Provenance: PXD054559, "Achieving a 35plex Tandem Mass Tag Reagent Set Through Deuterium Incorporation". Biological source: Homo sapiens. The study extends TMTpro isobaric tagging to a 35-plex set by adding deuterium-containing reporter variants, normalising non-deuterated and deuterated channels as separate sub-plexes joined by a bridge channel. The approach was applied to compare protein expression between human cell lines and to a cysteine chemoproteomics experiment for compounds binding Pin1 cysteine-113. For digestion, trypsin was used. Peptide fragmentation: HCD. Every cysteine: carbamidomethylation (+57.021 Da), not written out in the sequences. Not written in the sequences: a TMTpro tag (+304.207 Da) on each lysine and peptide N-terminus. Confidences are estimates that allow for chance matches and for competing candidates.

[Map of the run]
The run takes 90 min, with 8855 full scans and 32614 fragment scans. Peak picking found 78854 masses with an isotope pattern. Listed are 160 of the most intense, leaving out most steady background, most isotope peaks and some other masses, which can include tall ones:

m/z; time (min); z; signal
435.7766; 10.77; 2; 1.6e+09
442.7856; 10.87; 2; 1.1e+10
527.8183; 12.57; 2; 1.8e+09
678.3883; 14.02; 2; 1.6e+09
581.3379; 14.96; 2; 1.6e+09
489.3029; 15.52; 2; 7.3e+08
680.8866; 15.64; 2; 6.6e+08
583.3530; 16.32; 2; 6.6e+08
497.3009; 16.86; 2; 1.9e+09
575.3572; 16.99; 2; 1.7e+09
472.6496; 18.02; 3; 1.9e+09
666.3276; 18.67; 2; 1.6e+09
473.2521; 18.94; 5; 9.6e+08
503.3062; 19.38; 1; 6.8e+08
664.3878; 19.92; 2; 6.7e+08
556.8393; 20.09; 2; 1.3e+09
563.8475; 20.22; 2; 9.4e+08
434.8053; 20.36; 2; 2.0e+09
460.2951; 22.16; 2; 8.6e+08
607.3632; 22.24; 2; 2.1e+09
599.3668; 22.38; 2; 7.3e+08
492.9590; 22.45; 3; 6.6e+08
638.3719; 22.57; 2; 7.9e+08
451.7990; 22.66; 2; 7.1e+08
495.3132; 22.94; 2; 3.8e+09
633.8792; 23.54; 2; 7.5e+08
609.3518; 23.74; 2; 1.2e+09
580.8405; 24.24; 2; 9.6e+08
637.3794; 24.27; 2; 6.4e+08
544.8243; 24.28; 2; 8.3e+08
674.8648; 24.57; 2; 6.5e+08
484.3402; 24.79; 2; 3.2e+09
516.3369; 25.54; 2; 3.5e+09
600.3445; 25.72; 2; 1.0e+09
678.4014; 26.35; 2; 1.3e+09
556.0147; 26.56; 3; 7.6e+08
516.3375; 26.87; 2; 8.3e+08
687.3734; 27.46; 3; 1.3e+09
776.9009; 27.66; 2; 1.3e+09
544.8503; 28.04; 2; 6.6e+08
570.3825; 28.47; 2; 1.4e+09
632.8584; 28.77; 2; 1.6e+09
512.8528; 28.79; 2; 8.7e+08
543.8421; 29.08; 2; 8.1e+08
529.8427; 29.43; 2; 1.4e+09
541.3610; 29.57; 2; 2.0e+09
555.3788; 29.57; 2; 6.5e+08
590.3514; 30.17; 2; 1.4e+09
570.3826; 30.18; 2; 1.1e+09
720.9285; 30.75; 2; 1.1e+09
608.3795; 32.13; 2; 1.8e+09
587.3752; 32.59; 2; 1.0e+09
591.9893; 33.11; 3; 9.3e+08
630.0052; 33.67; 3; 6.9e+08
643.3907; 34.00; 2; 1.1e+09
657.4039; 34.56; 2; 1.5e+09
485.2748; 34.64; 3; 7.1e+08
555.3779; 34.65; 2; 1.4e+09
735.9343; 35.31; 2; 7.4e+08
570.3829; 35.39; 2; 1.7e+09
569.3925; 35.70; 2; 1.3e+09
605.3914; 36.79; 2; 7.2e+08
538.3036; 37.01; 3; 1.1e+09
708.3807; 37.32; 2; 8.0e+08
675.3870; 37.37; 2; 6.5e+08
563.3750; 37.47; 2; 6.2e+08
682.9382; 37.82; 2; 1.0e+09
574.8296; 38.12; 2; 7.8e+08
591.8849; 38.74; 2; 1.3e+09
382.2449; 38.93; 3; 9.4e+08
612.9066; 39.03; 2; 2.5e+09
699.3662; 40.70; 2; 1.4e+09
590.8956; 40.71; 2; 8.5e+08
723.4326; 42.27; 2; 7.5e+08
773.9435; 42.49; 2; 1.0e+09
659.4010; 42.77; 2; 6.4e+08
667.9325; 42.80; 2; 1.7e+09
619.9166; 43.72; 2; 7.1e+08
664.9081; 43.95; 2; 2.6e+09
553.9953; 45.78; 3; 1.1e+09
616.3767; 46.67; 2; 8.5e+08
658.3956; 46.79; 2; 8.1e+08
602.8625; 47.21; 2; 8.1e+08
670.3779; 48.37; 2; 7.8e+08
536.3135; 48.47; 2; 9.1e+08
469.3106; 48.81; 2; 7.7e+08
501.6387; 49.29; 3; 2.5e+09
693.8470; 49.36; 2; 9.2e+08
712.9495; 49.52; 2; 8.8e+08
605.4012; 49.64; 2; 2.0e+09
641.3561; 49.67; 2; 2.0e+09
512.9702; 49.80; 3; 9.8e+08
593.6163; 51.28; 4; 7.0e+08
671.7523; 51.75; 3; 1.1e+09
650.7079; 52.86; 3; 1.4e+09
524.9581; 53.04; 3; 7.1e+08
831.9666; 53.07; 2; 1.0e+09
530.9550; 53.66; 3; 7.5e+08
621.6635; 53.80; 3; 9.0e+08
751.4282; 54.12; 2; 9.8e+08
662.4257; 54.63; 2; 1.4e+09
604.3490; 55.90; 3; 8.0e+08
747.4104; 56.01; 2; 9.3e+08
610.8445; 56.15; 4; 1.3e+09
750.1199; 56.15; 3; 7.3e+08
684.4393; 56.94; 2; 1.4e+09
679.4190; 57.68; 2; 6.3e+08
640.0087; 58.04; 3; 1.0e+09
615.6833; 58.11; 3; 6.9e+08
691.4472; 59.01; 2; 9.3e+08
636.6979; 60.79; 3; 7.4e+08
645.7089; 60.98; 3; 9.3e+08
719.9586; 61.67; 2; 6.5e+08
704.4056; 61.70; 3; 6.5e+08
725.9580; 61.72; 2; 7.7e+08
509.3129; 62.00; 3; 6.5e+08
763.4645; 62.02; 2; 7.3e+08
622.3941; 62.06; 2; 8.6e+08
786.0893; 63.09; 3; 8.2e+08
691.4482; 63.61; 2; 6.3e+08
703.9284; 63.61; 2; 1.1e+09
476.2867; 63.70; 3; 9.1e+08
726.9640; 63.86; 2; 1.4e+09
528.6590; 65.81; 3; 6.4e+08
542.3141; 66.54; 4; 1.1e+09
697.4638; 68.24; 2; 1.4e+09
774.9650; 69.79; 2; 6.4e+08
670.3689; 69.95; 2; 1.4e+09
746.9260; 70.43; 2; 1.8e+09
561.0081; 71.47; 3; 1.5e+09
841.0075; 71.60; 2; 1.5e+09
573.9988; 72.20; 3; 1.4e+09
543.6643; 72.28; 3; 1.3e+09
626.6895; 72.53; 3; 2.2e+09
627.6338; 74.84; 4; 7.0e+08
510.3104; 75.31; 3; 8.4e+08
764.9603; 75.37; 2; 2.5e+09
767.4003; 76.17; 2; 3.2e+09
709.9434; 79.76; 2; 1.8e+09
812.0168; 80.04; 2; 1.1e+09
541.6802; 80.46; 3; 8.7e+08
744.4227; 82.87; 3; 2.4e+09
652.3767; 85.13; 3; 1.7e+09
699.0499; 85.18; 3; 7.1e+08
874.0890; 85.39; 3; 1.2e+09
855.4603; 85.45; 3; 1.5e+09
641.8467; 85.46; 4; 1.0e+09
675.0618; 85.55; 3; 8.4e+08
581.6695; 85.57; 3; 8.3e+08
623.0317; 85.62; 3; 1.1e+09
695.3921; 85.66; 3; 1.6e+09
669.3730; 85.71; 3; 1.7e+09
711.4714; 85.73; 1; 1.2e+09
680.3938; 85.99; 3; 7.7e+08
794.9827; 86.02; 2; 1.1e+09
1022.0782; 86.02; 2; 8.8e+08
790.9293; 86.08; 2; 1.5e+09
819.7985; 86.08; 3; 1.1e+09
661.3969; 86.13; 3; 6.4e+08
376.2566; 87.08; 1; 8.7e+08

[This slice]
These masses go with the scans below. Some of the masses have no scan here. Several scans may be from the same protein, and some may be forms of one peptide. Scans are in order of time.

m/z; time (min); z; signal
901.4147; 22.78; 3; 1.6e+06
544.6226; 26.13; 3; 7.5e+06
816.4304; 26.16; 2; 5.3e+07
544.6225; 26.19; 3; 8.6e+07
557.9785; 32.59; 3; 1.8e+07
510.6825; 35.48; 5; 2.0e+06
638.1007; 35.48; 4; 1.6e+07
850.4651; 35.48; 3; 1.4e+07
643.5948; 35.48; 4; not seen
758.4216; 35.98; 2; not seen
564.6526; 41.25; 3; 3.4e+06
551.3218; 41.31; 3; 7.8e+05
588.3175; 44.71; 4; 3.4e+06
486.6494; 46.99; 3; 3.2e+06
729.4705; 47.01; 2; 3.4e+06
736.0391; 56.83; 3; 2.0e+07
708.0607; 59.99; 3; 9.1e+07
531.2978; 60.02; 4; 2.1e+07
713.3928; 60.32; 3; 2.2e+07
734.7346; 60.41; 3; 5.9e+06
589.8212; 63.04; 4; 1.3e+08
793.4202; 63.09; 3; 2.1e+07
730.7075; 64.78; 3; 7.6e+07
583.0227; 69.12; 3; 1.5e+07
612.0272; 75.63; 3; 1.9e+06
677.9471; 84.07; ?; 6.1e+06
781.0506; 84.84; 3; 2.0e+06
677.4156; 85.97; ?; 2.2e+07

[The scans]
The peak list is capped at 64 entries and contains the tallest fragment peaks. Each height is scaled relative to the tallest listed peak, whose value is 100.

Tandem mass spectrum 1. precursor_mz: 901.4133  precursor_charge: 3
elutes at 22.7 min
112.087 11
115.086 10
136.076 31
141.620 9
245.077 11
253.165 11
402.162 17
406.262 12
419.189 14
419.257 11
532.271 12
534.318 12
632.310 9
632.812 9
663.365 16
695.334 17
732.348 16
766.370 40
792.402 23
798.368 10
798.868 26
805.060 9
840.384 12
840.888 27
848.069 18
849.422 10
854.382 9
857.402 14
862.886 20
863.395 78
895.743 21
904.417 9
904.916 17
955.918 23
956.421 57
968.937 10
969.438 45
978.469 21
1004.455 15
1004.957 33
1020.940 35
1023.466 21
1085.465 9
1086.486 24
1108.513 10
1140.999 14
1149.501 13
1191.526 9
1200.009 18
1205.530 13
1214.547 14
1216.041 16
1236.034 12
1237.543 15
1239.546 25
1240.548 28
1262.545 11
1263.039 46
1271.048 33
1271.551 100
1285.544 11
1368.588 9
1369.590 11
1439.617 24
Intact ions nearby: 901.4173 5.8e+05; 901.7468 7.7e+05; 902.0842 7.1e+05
Assignment: TQEEGEERAESEQEAYLRED (prob. 99%)
Ion assignments:
y_3 +RED 419.189
y_4 +L 532.271
y_5 +Y 695.334
y_6 +A 766.370
y_8 +QE 1023.466
y_10 +SE 1239.546
y_11 +E 1368.588
y_12 +A 1439.617
y_13(2+) +R 798.368
y_14(2+) +E 862.886
y_16(2+) +GE 955.918
b_1 +T 406.262
b_2 +Q 534.318
b_3 +E 663.365
b_4 +E 792.402
b_5 +G 849.422
b_6 +E 978.469
b_8(2+) +ER 632.310
b_10(2+) +AE 732.348
b_12(2+) +SE 840.384
b_13(2+) +Q 904.417
b_14(2+) +E 968.937
b_15(2+) +A 1004.455
y_2-18 245.077
y_3-17 402.162
y_14-17(2+) 854.382
precursor-17(3+) 895.743
Imm-R-17 112.087
Imm-Y 136.076
b_8(2+) isotope 632.812
b_13(2+) isotope 904.916
b_15(2+) isotope 1004.957
y_10 isotope 1240.548
y_11 isotope 1369.590

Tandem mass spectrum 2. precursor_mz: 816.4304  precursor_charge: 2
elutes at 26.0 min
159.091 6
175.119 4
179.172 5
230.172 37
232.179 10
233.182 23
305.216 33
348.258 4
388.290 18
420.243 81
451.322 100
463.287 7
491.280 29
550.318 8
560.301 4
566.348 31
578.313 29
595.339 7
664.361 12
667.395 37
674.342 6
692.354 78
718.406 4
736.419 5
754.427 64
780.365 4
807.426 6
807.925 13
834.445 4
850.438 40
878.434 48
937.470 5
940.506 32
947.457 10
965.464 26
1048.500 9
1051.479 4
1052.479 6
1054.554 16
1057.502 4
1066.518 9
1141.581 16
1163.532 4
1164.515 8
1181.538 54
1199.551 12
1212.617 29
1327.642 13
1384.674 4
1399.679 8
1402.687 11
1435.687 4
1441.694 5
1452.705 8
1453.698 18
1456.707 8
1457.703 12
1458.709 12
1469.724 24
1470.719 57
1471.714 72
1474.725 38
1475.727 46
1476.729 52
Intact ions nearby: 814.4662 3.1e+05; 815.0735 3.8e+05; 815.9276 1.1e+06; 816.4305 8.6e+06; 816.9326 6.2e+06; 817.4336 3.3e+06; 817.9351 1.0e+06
Assignment: DASNWSTDK (prob. 99%)
Ion assignments:
y_1 +K 451.322
y_2 +D 566.348
y_3 +T 667.395
y_4 +S 754.427
y_5 +W 940.506
y_6 +N 1054.554
y_7 +S 1141.581
y_8 +A 1212.617
b_1 +D 420.243
b_2 +A 491.280
b_3 +S 578.313
b_4 +N 692.354
b_5 +W 878.434
b_6 +S 965.464
b_7 +T 1066.518
b_8 +D 1181.538
y_4-18 736.419
b_3-18 560.301
b_4-18 674.342
b_6-18 947.457
b_7-18 1048.500
b_8-18 1163.532
b_8-17 1164.515
a_2 463.287
a_3 550.318
a_4 664.361
a_5 850.438
a_6 937.470
precursor-18(2+) 807.426
precursor-17(2+) 807.925
Imm-W 159.091
intact tag 305.216

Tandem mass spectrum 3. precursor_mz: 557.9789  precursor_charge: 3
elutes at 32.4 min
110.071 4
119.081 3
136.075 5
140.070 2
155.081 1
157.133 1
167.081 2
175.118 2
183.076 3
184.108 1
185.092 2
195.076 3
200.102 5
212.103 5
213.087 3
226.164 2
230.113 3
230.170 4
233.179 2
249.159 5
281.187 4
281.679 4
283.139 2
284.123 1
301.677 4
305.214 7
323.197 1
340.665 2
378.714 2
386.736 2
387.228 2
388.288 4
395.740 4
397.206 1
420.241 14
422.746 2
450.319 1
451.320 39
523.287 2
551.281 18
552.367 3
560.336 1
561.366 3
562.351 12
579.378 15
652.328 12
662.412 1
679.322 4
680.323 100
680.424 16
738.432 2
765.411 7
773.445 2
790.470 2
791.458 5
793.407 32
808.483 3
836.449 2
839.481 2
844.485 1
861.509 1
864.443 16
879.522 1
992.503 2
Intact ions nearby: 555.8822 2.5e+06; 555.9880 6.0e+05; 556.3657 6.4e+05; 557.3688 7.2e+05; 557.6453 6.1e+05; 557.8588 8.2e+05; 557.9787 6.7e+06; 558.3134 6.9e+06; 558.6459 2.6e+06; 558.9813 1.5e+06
Assignment: DMEIAQTQK (prob. 99%)
Ion assignments:
y_1 +K 451.320
y_1(2+) 226.164
y_2 +Q 579.378
y_3 +T 680.424
y_4 +Q 808.483
y_5 +A 879.522
b_1 +D 420.241
b_2 +M 551.281
b_3 +E 680.323
b_4 +I 793.407
b_5 +A 864.443
b_6 +Q 992.503
y_2-18 561.366
y_2-17 562.351
y_2-17(2+) 281.679
y_3-18 662.412
y_4-18 790.470
y_4-17 791.458
y_4-18(2+) 395.740
y_5-18 861.509
a_2 523.287
a_3 652.328
a_4 765.411
a_5 836.449
internal AQ 200.102
internal QT-18 212.103
internal QT 230.113
intact tag 305.214

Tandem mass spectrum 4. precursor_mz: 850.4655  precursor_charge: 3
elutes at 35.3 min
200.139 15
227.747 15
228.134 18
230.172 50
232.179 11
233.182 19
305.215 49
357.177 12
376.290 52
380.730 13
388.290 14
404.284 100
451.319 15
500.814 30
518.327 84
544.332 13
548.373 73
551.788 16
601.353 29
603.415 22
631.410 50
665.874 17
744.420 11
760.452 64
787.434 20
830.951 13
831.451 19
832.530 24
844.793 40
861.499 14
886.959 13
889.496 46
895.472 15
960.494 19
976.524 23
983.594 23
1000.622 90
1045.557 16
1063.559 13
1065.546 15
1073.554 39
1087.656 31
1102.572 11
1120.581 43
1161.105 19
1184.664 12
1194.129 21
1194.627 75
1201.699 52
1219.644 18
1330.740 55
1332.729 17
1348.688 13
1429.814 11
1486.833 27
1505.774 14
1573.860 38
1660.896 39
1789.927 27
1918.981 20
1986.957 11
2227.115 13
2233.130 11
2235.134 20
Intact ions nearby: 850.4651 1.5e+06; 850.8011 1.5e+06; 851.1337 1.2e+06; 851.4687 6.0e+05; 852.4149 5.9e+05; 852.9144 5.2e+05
Assignment: VNLEESSGVENSPAGARPK (prob. 99%)
Ion assignments:
y_1 +K 451.319
y_2 +P 548.373
y_5 +GAR 832.530
y_7 +PA 1000.622
y_7(2+) 500.814
y_8 +S 1087.656
y_8(2+) 544.332
y_9 +N 1201.699
y_9(2+) 601.353
y_10 +E 1330.740
y_10(2+) 665.874
y_11 +V 1429.814
y_12 +G 1486.833
y_13 +S 1573.860
y_13(2+) 787.434
y_14 +S 1660.896
y_14(2+) 830.951
y_15 +E 1789.927
y_15(2+) 895.472
y_16 +E 1918.981
y_18(2+) +NL 1073.554
b_1 +V 404.284
b_2 +N 518.327
b_3 +L 631.410
b_4 +E 760.452
b_5 +E 889.496
b_6 +S 976.524
b_7 +S 1063.559
b_8 +G 1120.581
b_9 +V 1219.644
b_10 +E 1348.688
y_7-17 983.594
y_9-17 1184.664
y_15-17(2+) 886.959
b_7-18 1045.557
b_8-18 1102.572
a_1 376.290
a_3 603.415
a_5 861.499
precursor-17(3+) 844.793
internal NL-28 200.139
internal NL 228.134
internal NLE 357.177
intact tag 305.215
y_14(2+) isotope 831.451

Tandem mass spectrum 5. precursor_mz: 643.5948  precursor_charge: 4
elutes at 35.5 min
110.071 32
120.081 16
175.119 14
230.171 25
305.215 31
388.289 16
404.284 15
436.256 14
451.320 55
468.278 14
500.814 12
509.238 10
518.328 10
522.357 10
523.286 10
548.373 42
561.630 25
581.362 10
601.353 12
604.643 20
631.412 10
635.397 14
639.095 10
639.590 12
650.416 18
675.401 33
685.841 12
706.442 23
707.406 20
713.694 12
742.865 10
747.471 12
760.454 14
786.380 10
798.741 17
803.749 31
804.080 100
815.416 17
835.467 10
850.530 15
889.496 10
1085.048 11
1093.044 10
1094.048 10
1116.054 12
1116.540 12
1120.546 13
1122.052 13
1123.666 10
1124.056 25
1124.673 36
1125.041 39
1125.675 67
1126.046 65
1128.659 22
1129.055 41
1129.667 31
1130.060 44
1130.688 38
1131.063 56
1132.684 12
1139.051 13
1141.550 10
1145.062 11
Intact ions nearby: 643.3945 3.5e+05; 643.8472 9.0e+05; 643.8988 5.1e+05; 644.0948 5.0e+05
Relative to scan 4, the neutral mass is about 21.98 Da heavier. Shared peaks include scan 4's b_2, b_3, b_4, b_5, y_1, y_2, y_7(2+) and y_9(2+).
Assignment: VNLEESSGVENSPAGARPK with a sodium ion in place of a proton (+21.982 Da) (unlocalised) (prob. 90%)
Ion assignments:
y_1 +K 451.320
y_2 +P 548.373
y_7(2+) 500.814
y_9(2+) +NS 601.353
y_14(3+) 561.630
y_15(3+) +E 604.643
b_1 +V 404.284
b_2 +N 518.328
b_3 +L 631.412
b_4 +E 760.454
b_5 +E 889.496
precursor-18(4+) 639.095
intact tag 305.215

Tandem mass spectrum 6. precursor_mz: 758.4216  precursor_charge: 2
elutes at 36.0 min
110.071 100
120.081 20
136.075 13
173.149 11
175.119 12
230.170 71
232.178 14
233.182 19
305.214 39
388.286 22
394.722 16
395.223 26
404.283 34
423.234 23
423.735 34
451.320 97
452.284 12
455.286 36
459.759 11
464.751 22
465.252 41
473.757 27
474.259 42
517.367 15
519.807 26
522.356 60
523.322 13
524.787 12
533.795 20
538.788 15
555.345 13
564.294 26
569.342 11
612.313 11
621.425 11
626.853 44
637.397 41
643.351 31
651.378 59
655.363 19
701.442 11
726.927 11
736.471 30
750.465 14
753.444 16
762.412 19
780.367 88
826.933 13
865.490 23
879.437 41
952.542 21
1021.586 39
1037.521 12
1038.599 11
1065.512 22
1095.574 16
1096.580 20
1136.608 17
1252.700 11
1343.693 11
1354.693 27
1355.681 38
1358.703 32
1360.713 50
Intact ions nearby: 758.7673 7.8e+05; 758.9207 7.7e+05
Assignment: GSDTDVWK (prob. 90%)
Ion assignments:
y_1 +K 451.320
y_2 +W 637.397
y_3 +V 736.471
y_5 +TD 952.542
b_3 +GSD 564.294
b_5 +TD 780.367
b_6 +V 879.437
b_7 +W 1065.512
a_7 1037.521
intact tag 305.214
Probably co-isolated: KGDEVDGVDEVAK/3 at m/z 758.43, with y_2 522.356, y_3 621.425, y_4 750.465, y_5 865.490, y_7 1021.586, b_4 1038.599, y_8 1136.608, b_6 1252.700

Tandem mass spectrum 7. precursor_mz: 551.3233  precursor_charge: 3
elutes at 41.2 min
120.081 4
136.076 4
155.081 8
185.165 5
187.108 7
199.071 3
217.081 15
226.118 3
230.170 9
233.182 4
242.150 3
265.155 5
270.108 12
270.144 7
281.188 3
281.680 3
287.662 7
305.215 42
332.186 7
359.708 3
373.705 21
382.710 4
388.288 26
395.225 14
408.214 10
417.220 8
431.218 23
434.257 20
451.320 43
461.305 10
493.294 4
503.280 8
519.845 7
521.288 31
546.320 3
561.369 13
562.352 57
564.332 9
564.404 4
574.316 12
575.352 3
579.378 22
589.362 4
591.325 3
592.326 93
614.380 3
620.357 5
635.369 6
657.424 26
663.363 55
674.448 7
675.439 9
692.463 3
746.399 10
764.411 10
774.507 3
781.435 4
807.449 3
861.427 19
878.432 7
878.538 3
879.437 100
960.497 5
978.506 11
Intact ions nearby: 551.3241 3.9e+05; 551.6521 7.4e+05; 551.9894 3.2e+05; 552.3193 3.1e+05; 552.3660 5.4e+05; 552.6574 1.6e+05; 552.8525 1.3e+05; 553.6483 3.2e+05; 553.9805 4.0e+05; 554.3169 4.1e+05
Assignment: unidentified

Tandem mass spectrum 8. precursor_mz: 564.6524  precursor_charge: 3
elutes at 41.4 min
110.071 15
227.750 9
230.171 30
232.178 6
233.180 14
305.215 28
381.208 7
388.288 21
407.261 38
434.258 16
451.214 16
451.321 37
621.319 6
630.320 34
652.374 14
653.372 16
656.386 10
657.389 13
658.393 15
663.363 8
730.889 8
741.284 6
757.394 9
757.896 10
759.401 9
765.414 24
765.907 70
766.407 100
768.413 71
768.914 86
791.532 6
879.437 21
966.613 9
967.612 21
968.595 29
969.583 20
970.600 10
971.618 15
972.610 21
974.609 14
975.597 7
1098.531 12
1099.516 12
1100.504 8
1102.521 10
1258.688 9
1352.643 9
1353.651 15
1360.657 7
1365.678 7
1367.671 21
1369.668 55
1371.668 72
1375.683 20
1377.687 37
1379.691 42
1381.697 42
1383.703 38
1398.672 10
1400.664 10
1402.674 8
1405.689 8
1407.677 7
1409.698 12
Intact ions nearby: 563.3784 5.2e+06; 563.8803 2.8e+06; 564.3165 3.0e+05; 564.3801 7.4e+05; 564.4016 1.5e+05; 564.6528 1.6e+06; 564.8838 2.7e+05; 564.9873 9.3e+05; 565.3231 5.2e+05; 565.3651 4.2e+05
Assignment: ESAATDVLQK, carrying a sodium ion in place of a proton (+21.982 Da) at an undetermined site (prob. 35%); something unlisted (prob. 65%)
Ion assignments:
y_1 +K 451.321
y_4 +VLQ 791.532
y_9 1258.688
b_1 +E 434.258
b_4 +SAA 663.363
intact tag 305.215

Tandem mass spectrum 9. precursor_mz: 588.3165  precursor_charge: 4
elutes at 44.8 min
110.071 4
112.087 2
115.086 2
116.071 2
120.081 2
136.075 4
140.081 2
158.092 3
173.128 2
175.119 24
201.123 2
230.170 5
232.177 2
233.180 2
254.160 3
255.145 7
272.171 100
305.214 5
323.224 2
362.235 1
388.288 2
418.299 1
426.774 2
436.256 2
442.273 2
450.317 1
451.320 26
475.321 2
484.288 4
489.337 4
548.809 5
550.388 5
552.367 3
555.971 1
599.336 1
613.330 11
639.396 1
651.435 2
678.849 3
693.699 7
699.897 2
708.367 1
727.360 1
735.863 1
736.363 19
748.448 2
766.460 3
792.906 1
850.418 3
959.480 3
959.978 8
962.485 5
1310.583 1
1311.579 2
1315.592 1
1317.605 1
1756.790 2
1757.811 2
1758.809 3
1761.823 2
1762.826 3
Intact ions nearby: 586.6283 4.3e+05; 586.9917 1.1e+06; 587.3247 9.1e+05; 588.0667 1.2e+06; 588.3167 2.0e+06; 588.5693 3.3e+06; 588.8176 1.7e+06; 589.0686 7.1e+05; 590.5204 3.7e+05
Assignment: KDDEEMDIDTVK (prob. 90%)
Ion assignments:
y_1 +K 451.320
y_2 +V 550.388
y_3 +T 651.435
y_4 +D 766.460
b_2(2+) +KD 426.774
b_3(2+) +D 484.288
b_4(2+) +E 548.809
b_5(2+) +E 613.330
b_6(2+) +M 678.849
b_7(2+) +D 736.363
b_8(2+) +I 792.906
b_9(2+) +D 850.418
y_4-18 748.448
b_7-18(2+) 727.360
intact tag 305.214

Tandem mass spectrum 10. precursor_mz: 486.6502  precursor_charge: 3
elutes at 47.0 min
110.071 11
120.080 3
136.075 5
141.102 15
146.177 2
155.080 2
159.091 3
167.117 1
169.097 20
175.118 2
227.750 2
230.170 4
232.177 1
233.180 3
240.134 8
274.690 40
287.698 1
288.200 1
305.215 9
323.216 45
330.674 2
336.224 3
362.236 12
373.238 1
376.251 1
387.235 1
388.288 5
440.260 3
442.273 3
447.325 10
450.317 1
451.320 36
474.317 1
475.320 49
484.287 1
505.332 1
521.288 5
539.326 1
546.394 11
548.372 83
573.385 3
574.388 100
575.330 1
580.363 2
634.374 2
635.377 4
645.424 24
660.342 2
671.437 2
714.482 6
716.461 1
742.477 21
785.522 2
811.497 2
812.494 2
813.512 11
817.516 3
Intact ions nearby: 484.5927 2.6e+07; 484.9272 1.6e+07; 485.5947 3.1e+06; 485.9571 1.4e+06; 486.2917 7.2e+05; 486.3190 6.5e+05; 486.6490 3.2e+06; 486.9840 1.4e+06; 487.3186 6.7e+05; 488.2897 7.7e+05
Assignment: GLVPAAPPK (prob. 99%)
Ion assignments:
y_1 +K 451.320
y_2 +P 548.372
y_2(2+) 274.690
y_3 +P 645.424
y_3(2+) 323.216
y_4 +A 716.461
b_1 +G 362.236
b_2 +L 475.320
b_3 +V 574.388
b_4 +P 671.437
b_5 +A 742.477
b_6 +A 813.512
a_2 447.325
a_3 546.394
a_5 714.482
a_6 785.522
internal PA-28 141.102
internal PA 169.097
internal PAA 240.134
intact tag 305.215

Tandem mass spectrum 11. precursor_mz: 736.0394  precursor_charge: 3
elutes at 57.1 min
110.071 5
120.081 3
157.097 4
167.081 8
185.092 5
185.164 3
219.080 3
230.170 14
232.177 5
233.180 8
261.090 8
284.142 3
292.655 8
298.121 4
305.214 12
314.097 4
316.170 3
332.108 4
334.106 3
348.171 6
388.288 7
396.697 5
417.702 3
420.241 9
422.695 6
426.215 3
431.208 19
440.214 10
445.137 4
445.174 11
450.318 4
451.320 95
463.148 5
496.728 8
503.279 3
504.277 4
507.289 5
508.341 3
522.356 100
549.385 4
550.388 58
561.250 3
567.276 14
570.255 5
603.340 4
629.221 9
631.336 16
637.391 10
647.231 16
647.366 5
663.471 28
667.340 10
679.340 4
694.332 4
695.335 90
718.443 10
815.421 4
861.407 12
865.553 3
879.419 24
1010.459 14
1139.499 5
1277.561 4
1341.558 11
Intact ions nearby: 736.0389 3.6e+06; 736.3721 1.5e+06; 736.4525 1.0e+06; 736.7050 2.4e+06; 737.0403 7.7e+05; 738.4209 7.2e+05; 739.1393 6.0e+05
Assignment: DM[Oxidation]QPSMESDMALVK (prob. 99%)
Ion assignments:
y_1 +K 451.320
y_2 +V 550.388
y_3 +L 663.471
y_5 +MA 865.553
b_1 +D 420.241
b_2 +M[Oxidation] 567.276
b_3 +Q 695.335
b_5 +PS 879.419
b_6 +M 1010.459
b_7 +E 1139.499
b_9 +SD 1341.558
b_2-64 503.279
b_3-64 631.336
b_5-64 815.421
b_5-18 861.407
b_9-64 1277.561
a_3 667.340
internal PS-28 157.097
internal PS-18 167.081
internal PS 185.092
internal SM 219.080
internal ME 261.090
internal ESD-18 314.097
internal MAL 316.170
internal ESD 332.108
internal SDM 334.106
internal PSME 445.174
internal MESD 463.148
internal PSMESD 647.231
intact tag 305.214

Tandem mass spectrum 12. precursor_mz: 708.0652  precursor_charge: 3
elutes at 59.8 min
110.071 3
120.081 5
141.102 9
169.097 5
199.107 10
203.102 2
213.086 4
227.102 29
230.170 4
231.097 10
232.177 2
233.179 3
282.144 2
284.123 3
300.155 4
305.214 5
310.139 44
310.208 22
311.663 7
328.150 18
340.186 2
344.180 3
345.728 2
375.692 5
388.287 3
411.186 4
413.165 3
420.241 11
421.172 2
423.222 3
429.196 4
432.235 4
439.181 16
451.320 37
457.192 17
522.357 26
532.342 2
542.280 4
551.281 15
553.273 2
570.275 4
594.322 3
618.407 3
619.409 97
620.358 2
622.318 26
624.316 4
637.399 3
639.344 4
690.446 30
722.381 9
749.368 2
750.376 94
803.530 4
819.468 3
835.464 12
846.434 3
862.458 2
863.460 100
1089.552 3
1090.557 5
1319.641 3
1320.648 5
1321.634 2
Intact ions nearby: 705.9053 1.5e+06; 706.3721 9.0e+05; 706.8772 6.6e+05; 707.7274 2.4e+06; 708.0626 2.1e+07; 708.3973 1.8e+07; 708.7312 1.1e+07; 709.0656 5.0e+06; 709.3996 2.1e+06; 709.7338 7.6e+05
Assignment: DMAQLPETEIAPAK (prob. 99%)
Ion assignments:
y_1 +K 451.320
y_2 +A 522.357
y_3 +P 619.409
y_3(2+) 310.208
y_4 +A 690.446
y_4(2+) 345.728
y_5 +I 803.530
b_1 +D 420.241
b_2 +M 551.281
b_3 +A 622.318
b_4 +Q 750.376
b_5 +L 863.460
b_7 +PE 1089.552
b_9 +TE 1319.641
b_5-17 846.434
a_3 594.322
a_4 722.381
a_5 835.464
internal AP-28 141.102
internal AP 169.097
internal PE-28 199.107
internal ET-28 203.102
internal ET-18 213.086
internal PE 227.102
internal ET 231.097
internal PET-18 310.139
internal PET 328.150
internal LPE 340.186
internal TEI 344.180
internal PETE 457.192
internal PETEI 570.275
intact tag 305.214

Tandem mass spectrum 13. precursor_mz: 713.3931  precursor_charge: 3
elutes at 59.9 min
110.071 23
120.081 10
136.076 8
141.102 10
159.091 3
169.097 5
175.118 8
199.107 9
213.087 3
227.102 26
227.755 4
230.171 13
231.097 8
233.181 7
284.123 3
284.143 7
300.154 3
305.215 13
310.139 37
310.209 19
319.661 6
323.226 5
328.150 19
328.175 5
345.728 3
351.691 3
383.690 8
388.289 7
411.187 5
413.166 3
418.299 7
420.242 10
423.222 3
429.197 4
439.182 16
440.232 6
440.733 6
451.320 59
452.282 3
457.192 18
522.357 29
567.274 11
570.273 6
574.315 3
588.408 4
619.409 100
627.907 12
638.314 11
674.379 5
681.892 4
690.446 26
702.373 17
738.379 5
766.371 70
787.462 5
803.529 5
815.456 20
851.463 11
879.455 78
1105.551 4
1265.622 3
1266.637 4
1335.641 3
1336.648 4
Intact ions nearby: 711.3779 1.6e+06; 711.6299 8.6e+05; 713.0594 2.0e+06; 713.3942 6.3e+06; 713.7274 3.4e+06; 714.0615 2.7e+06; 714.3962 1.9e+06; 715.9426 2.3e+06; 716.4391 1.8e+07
Compared with scan 12, this peptide measures about 15.98 Da heavier. Recurring here: that scan's b_1, y_1, y_2, y_3, y_3(2+), y_4, y_4(2+) and y_5. Moved by the same mass: that scan's b_2 to 567.274, b_3 to 638.314, b_4 to 766.371, b_5 to 879.455, b_7 to 1105.551.
Assignment: DM[Oxidation]AQLPETEIAPAK (prob. 99%)
Ion assignments:
y_1 +K 451.320
y_2 +A 522.357
y_3 +P 619.409
y_3(2+) 310.209
y_4 +A 690.446
y_4(2+) 345.728
y_5 +I 803.529
b_1 +D 420.242
b_2 +M[Oxidation] 567.274
b_3 +A 638.314
b_4 +Q 766.371
b_5 +L 879.455
b_7 +PE 1105.551
b_9 +TE 1335.641
y_13-17(2+) 851.463
b_3-64 574.315
b_4-64 702.373
b_5-64 815.456
a_4 738.379
internal AP-28 141.102
internal AP 169.097
internal PE-28 199.107
internal ET-18 213.087
internal PE 227.102
internal ET 231.097
internal PET-18 310.139
internal PET 328.150
internal PETE 457.192
internal PETEI 570.273
intact tag 305.215
b_9 isotope 1336.648

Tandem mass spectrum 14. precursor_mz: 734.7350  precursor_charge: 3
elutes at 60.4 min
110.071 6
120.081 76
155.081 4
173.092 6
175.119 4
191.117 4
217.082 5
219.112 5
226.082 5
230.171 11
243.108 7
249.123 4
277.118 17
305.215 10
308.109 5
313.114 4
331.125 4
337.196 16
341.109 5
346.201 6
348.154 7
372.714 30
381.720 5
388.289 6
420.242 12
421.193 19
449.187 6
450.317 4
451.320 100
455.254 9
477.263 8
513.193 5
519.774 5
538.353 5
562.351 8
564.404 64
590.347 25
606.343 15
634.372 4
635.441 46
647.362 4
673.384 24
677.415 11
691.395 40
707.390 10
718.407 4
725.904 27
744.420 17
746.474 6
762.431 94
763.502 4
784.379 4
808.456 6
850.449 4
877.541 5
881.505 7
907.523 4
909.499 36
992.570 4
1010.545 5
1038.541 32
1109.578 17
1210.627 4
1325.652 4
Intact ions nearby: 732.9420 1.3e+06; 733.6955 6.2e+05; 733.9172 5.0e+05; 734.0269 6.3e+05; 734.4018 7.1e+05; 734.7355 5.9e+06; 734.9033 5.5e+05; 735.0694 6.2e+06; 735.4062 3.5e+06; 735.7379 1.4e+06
Assignment: DGLTAFEATDNQAIK (prob. 99%)
Ion assignments:
y_1 +K 451.320
y_2 +I 564.404
y_3 +A 635.441
y_4 +Q 763.502
y_5 +N 877.541
y_6 +D 992.570
b_1 +D 420.242
b_2 +G 477.263
b_3 +L 590.347
b_4 +T 691.395
b_5 +A 762.431
b_6 +F 909.499
b_7 +E 1038.541
b_8 +A 1109.578
b_9 +T 1210.627
b_10 +D 1325.652
y_4-17 746.474
b_4-18 673.384
b_5-18 744.420
a_3 562.351
a_6 881.505
a_7 1010.545
internal TA-18 155.081
internal TA 173.092
internal AF-28 191.117
internal TD 217.082
internal AF 219.112
internal NQ 243.108
internal FE-28 249.123
internal FE 277.118
internal TDN-18 313.114
internal TDN 331.125
internal AFE 348.154
Imm-F 120.081
intact tag 305.215

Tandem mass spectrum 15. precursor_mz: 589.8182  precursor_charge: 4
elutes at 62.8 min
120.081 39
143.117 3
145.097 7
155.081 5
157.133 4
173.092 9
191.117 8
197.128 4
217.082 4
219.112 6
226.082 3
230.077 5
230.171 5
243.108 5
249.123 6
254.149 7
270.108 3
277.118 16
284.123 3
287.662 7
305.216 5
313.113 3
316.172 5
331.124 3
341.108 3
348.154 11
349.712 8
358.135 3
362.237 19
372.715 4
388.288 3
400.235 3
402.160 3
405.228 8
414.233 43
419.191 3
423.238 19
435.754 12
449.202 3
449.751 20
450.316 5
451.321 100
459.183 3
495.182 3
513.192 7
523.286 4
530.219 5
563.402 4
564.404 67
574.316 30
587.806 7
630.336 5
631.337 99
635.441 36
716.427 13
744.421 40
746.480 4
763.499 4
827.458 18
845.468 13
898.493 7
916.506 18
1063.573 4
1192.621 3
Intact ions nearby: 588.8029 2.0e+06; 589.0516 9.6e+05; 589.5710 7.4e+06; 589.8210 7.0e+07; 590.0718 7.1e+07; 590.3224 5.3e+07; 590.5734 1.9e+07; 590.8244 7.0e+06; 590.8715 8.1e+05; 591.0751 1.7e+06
Against scan 14, this peptide measures about 154.06 Da heavier. The peaks in common include that scan's y_1, y_2, y_3 and y_4. Shifted by that mass: scan 14's b_1 to 574.316 (b_3 here), b_2 to 631.337 (b_4 here), b_3 to 744.421 (b_5 here), b_4 to 845.468 (b_6 here), b_5 to 916.506 (b_7 here).
Assignment: GPDGLTAFEATDNQAIK (prob. 90%)
Ion assignments:
y_1 +K 451.321
y_2 +I 564.404
y_3 +A 635.441
y_4 +Q 763.499
b_1 +G 362.237
b_3 +PD 574.316
b_4 +G 631.337
b_5 +L 744.421
b_6 +T 845.468
b_7 +A 916.506
b_8 +F 1063.573
b_9 +E 1192.621
y_4-17 746.480
b_6-18 827.458
b_7-18 898.493
a_5 716.427
internal TA-28 145.097
internal TA-18 155.081
internal TA 173.092
internal AF-28 191.117
internal TD 217.082
internal AF 219.112
internal DN 230.077
internal NQ 243.108
internal FE-28 249.123
internal PDG 270.108
internal FE 277.118
internal TDN-18 313.113
internal TDN 331.124
internal AFE 348.154
internal DNQ 358.135
internal ATDN 402.160
internal AFEA 419.191
internal TAFE 449.202
internal TDNQ 459.183
Imm-F 120.081
intact tag 305.216

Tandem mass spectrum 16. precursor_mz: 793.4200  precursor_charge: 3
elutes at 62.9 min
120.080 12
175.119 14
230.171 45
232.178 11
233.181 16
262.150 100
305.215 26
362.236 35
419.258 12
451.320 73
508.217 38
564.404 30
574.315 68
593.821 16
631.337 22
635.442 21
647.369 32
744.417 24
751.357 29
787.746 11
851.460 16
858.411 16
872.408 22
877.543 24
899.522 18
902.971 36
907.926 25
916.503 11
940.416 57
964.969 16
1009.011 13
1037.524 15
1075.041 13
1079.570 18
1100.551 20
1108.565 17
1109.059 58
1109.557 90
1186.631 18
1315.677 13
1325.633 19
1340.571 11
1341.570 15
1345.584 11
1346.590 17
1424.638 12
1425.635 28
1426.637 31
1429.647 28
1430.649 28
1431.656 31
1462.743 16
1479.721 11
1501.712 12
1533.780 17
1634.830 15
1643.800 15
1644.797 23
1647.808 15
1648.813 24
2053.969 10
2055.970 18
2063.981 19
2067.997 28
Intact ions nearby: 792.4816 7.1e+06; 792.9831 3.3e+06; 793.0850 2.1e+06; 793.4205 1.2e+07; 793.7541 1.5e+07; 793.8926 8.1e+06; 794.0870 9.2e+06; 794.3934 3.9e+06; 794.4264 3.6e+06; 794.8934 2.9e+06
Relative to scan 15, this peptide measures about 21.99 Da heavier. Shared peaks include scan 15's b_1, b_3, b_4, b_5, b_7, y_1, y_2 and y_3.
Assignment: GPDGLTAFEATDNQAIK and a sodium ion in place of a proton (+21.982 Da), position not fixed by the fragments (prob. 90%)
Ion assignments:
y_1 +K 451.320
y_2 +I 564.404
y_3 +A 635.442
y_5 +NQ 877.543
y_8 +ATD[Cation:Na] 1186.631
y_8(2+) 593.821
y_9 +E 1315.677
y_10 +F 1462.743
y_11 +A 1533.780
y_12 +T 1634.830
y_14(2+) +GL 902.971
y_16(2+) +PD 1009.011
b_1 +G 362.236
b_3 +PD 574.315
b_4 +G 631.337
b_5 +L 744.417
b_7 +TA 916.503
b_12 1501.712
precursor-17(3+) 787.746
Imm-F 120.080
intact tag 305.215

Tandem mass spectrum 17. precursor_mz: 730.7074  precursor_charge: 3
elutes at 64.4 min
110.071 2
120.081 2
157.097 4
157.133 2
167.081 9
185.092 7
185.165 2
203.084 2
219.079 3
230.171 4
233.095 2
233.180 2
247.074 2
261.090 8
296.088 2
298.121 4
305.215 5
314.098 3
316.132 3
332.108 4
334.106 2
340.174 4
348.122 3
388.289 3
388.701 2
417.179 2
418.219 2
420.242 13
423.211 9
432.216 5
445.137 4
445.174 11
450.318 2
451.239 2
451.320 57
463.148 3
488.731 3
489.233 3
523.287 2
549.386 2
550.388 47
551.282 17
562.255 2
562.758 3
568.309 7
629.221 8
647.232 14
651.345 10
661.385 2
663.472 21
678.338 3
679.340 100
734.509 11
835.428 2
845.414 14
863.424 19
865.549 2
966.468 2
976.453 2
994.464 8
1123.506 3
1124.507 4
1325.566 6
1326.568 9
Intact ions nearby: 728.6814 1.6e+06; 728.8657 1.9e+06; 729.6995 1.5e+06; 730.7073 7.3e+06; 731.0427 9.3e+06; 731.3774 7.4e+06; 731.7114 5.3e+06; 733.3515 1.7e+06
Relative to scan 11, the neutral mass is about 16.00 Da lighter. Recurring here: that scan's b_1, y_1, y_2, y_3 and y_5. Moved by the same mass: that scan's b_2 to 551.282, b_3 to 679.340, b_5 to 863.424, b_6 to 994.464, b_7 to 1123.506.
Assignment: DMQPSMESDMALVK (prob. 99%)
Ion assignments:
y_1 +K 451.320
y_2 +V 550.388
y_3 +L 663.472
y_4 +A 734.509
y_5 +M 865.549
b_1 +D 420.242
b_2 +M 551.282
b_3 +Q 679.340
b_5 +PS 863.424
b_6 +M 994.464
b_7 +E 1123.506
b_9 +SD 1325.566
b_5-18 845.414
b_6-18 976.453
a_2 523.287
a_3 651.345
a_5 835.428
a_6 966.468
internal PS-28 157.097
internal PS-18 167.081
internal PS 185.092
internal MA 203.084
internal SM 219.079
internal ME-28 233.095
internal DM 247.074
internal ME 261.090
internal PSM-18 298.121
internal ESD-18 314.098
internal PSM 316.132
internal ESD 332.108
internal SDM 334.106
internal SME 348.122
internal PSME 445.174
internal MESD 463.148
internal PSMESD 647.232
intact tag 305.215
b_7 isotope 1124.507
b_9 isotope 1326.568

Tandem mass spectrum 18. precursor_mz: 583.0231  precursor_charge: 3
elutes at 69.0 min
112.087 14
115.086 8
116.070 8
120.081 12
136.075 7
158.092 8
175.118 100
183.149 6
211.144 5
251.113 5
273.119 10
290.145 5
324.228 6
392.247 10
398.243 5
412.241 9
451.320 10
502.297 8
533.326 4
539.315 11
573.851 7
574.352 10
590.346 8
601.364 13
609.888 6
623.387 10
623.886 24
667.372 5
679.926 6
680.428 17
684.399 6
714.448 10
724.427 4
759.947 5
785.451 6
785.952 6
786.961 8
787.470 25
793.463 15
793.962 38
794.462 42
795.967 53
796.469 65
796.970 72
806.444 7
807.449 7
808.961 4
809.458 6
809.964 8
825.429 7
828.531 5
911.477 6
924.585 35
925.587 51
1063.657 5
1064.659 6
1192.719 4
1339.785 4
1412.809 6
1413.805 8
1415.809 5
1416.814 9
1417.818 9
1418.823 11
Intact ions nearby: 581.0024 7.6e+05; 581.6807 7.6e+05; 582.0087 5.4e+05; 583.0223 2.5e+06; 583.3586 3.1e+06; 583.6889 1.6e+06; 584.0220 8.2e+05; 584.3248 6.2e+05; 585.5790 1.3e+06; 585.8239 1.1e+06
Assignment: SFQRPLLVLVDR (prob. 99%)
Ion assignments:
y_1 +R 175.118
y_2 +D 290.145
y_4 +LV 502.297
y_5 +V 601.364
y_6 +L 714.448
y_8 +PL 924.585
b_1 +S 392.247
b_2 +F 539.315
b_3 +Q 667.372
b_4(2+) +R 412.241
b_7(2+) +PLL 573.851
b_8(2+) +V 623.387
b_9(2+) +L 679.926
y_1-17 158.092
y_2-17 273.119
y_9-17 1063.657
b_4-17 806.444
internal PLL 324.228
Imm-R-17 112.087
Imm-F 120.081
b_7(2+) isotope 574.352
y_9-17 isotope 1064.659

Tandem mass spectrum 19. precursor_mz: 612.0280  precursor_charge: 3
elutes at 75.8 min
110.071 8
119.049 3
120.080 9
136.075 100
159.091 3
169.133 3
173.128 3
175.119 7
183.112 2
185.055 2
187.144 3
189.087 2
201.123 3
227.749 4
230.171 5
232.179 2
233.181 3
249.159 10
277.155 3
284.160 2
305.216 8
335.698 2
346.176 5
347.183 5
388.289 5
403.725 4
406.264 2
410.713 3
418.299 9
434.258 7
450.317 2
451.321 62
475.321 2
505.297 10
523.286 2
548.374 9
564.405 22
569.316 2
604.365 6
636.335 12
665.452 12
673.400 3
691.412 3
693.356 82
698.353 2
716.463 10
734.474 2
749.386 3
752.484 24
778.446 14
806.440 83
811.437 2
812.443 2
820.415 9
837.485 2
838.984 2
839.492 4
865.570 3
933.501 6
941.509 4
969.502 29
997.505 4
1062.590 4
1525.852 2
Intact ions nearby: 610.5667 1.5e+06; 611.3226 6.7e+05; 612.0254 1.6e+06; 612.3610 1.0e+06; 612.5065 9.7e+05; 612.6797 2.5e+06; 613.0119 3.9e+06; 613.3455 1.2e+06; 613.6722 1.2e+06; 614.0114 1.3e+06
Assignment: EAMGIYISTLK (prob. 99%)
Ion assignments:
y_1 +K 451.321
y_2 +L 564.405
y_3 +T 665.452
y_4 +S 752.484
y_5 +I 865.570
b_1 +E 434.258
b_2 +A 505.297
b_3 +M 636.335
b_4 +G 693.356
b_5 +I 806.440
b_6 +Y 969.502
y_4-18 734.474
a_1 406.264
a_5 778.446
a_6 941.509
internal IS-28 173.128
internal IS-18 183.112
internal ST 189.087
internal IS 201.123
internal IY-28 249.159
internal IY 277.155
Imm-Y 136.075
intact tag 305.216

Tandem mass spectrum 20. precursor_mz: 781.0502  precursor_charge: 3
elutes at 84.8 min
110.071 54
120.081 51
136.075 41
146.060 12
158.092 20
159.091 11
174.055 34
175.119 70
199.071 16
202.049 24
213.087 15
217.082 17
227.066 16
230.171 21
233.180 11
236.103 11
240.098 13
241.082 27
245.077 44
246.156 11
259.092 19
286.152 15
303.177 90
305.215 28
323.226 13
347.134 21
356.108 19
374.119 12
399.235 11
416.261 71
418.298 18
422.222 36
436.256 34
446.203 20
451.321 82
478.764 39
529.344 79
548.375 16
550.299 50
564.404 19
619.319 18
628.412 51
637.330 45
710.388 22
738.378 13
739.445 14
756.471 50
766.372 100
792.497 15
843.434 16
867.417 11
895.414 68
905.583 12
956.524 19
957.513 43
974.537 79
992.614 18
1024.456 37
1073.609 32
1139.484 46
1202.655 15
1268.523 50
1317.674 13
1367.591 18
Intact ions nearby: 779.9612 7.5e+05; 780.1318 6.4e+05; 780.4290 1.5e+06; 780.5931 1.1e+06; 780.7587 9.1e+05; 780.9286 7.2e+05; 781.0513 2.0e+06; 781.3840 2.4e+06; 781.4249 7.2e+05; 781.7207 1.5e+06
Assignment: MNSEEEDEVW[Dioxidation]QVIIGAR (prob. 90%)
Ion assignments:
y_1 +R 175.119
y_2 +A 246.156
y_3 +G 303.177
y_4 +I 416.261
y_5 +I 529.344
y_6 +V 628.412
y_7 +Q 756.471
y_8 +W[Dioxidation] 974.537
y_9 +V 1073.609
y_10 +E 1202.655
y_11 +D 1317.674
b_1 +M 436.256
b_2 +N 550.299
b_3 +S 637.330
b_4 +E 766.372
b_5 +E 895.414
b_6 +E 1024.456
b_7 +D 1139.484
b_8 +E 1268.523
b_9 +V 1367.591
y_1-17 158.092
y_3-17 286.152
y_4-17 399.235
y_7-17 739.445
y_8-17 957.513
b_3-18 619.319
a_4 738.378
a_5 867.417
internal SE-18 199.071
internal SE 217.082
internal ED-18 227.066
internal EE-18 241.082
internal ED 245.077
internal EE 259.092
internal W[Dioxidation]Q 347.134
internal EED-18 356.108
internal EED 374.119
internal VW[Dioxidation]Q 446.203
Imm-W 159.091
intact tag 305.215

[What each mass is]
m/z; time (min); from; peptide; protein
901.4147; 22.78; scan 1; TQEEGEERAESEQEAYLRED; DIABLO
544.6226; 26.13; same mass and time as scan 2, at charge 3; DASNWSTDK; AHSA1
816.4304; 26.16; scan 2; DASNWSTDK; AHSA1
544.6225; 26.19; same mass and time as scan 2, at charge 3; DASNWSTDK; AHSA1
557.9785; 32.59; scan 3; DMEIAQTQK; MAP4
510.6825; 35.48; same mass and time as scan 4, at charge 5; VNLEESSGVENSPAGARPK; SCFD1
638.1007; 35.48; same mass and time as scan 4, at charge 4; VNLEESSGVENSPAGARPK; SCFD1
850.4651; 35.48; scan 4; VNLEESSGVENSPAGARPK; SCFD1
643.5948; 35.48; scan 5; VNLEESSGVENSPAGARPK + a sodium ion in place of a proton (+21.982 Da) (site open); SCFD1
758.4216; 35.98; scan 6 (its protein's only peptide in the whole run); GSDTDVWK; POMT1 (rests on one peptide)
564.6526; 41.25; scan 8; ESAATDVLQK + a sodium ion in place of a proton (+21.982 Da) (site open) (only a guess); DNAJC11, if the peptide is right
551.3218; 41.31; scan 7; unknown; -
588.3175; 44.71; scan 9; KDDEEMDIDTVK; SNUPN
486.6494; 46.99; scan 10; GLVPAAPPK; MAP4
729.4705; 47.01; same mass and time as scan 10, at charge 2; GLVPAAPPK; MAP4
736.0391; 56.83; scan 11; DM[Oxidation]QPSMESDMALVK; MAP4
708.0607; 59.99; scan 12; DMAQLPETEIAPAK; MAP4
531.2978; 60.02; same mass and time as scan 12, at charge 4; DMAQLPETEIAPAK; MAP4
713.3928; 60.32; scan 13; DM[Oxidation]AQLPETEIAPAK; MAP4
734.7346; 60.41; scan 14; DGLTAFEATDNQAIK; MTPN
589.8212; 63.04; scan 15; GPDGLTAFEATDNQAIK; MTPN
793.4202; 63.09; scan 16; GPDGLTAFEATDNQAIK with a sodium ion in place of a proton (+21.982 Da) (unlocalised); MTPN
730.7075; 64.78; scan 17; DMQPSMESDMALVK; MAP4
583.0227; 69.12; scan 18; SFQRPLLVLVDR; SCFD1
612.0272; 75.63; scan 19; EAMGIYISTLK; AHSA1
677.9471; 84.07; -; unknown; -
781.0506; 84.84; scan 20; MNSEEEDEVW[Dioxidation]QVIIGAR; DIABLO
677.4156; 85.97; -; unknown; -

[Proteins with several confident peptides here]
- Scans 1 and 20: 2 peptides of Diablo IAP-binding mitochondrial protein (DIABLO, Q9NR28). These scans cover residues 124-140 and 220-239 of its 239 residues.
- Scans 2 and 19: 2 peptides of Activator of 90 kDa heat shock protein ATPase homolog 1 (AHSA1, O95433). These scans cover residues 31-39 and 146-156 of its 338 residues.
- Scans 3, 10, 11, 12, 13 and 17: 4 peptides of Microtubule-associated protein 4 (MAP4, P27816). These scans cover residues 291-304, 477-490, 591-599 and 746-754 of its 1152 residues.
- Scans 4, 5 and 18: 2 peptides of Sec1 family domain-containing protein 1 (SCFD1, Q8WVM8). These scans cover residues 252-263 and 292-310 of its 642 residues.
- Scans 14, 15 and 16: 2 peptides of Myotrophin (MTPN, P58546). These scans cover residues 98-114 of its 118 residues.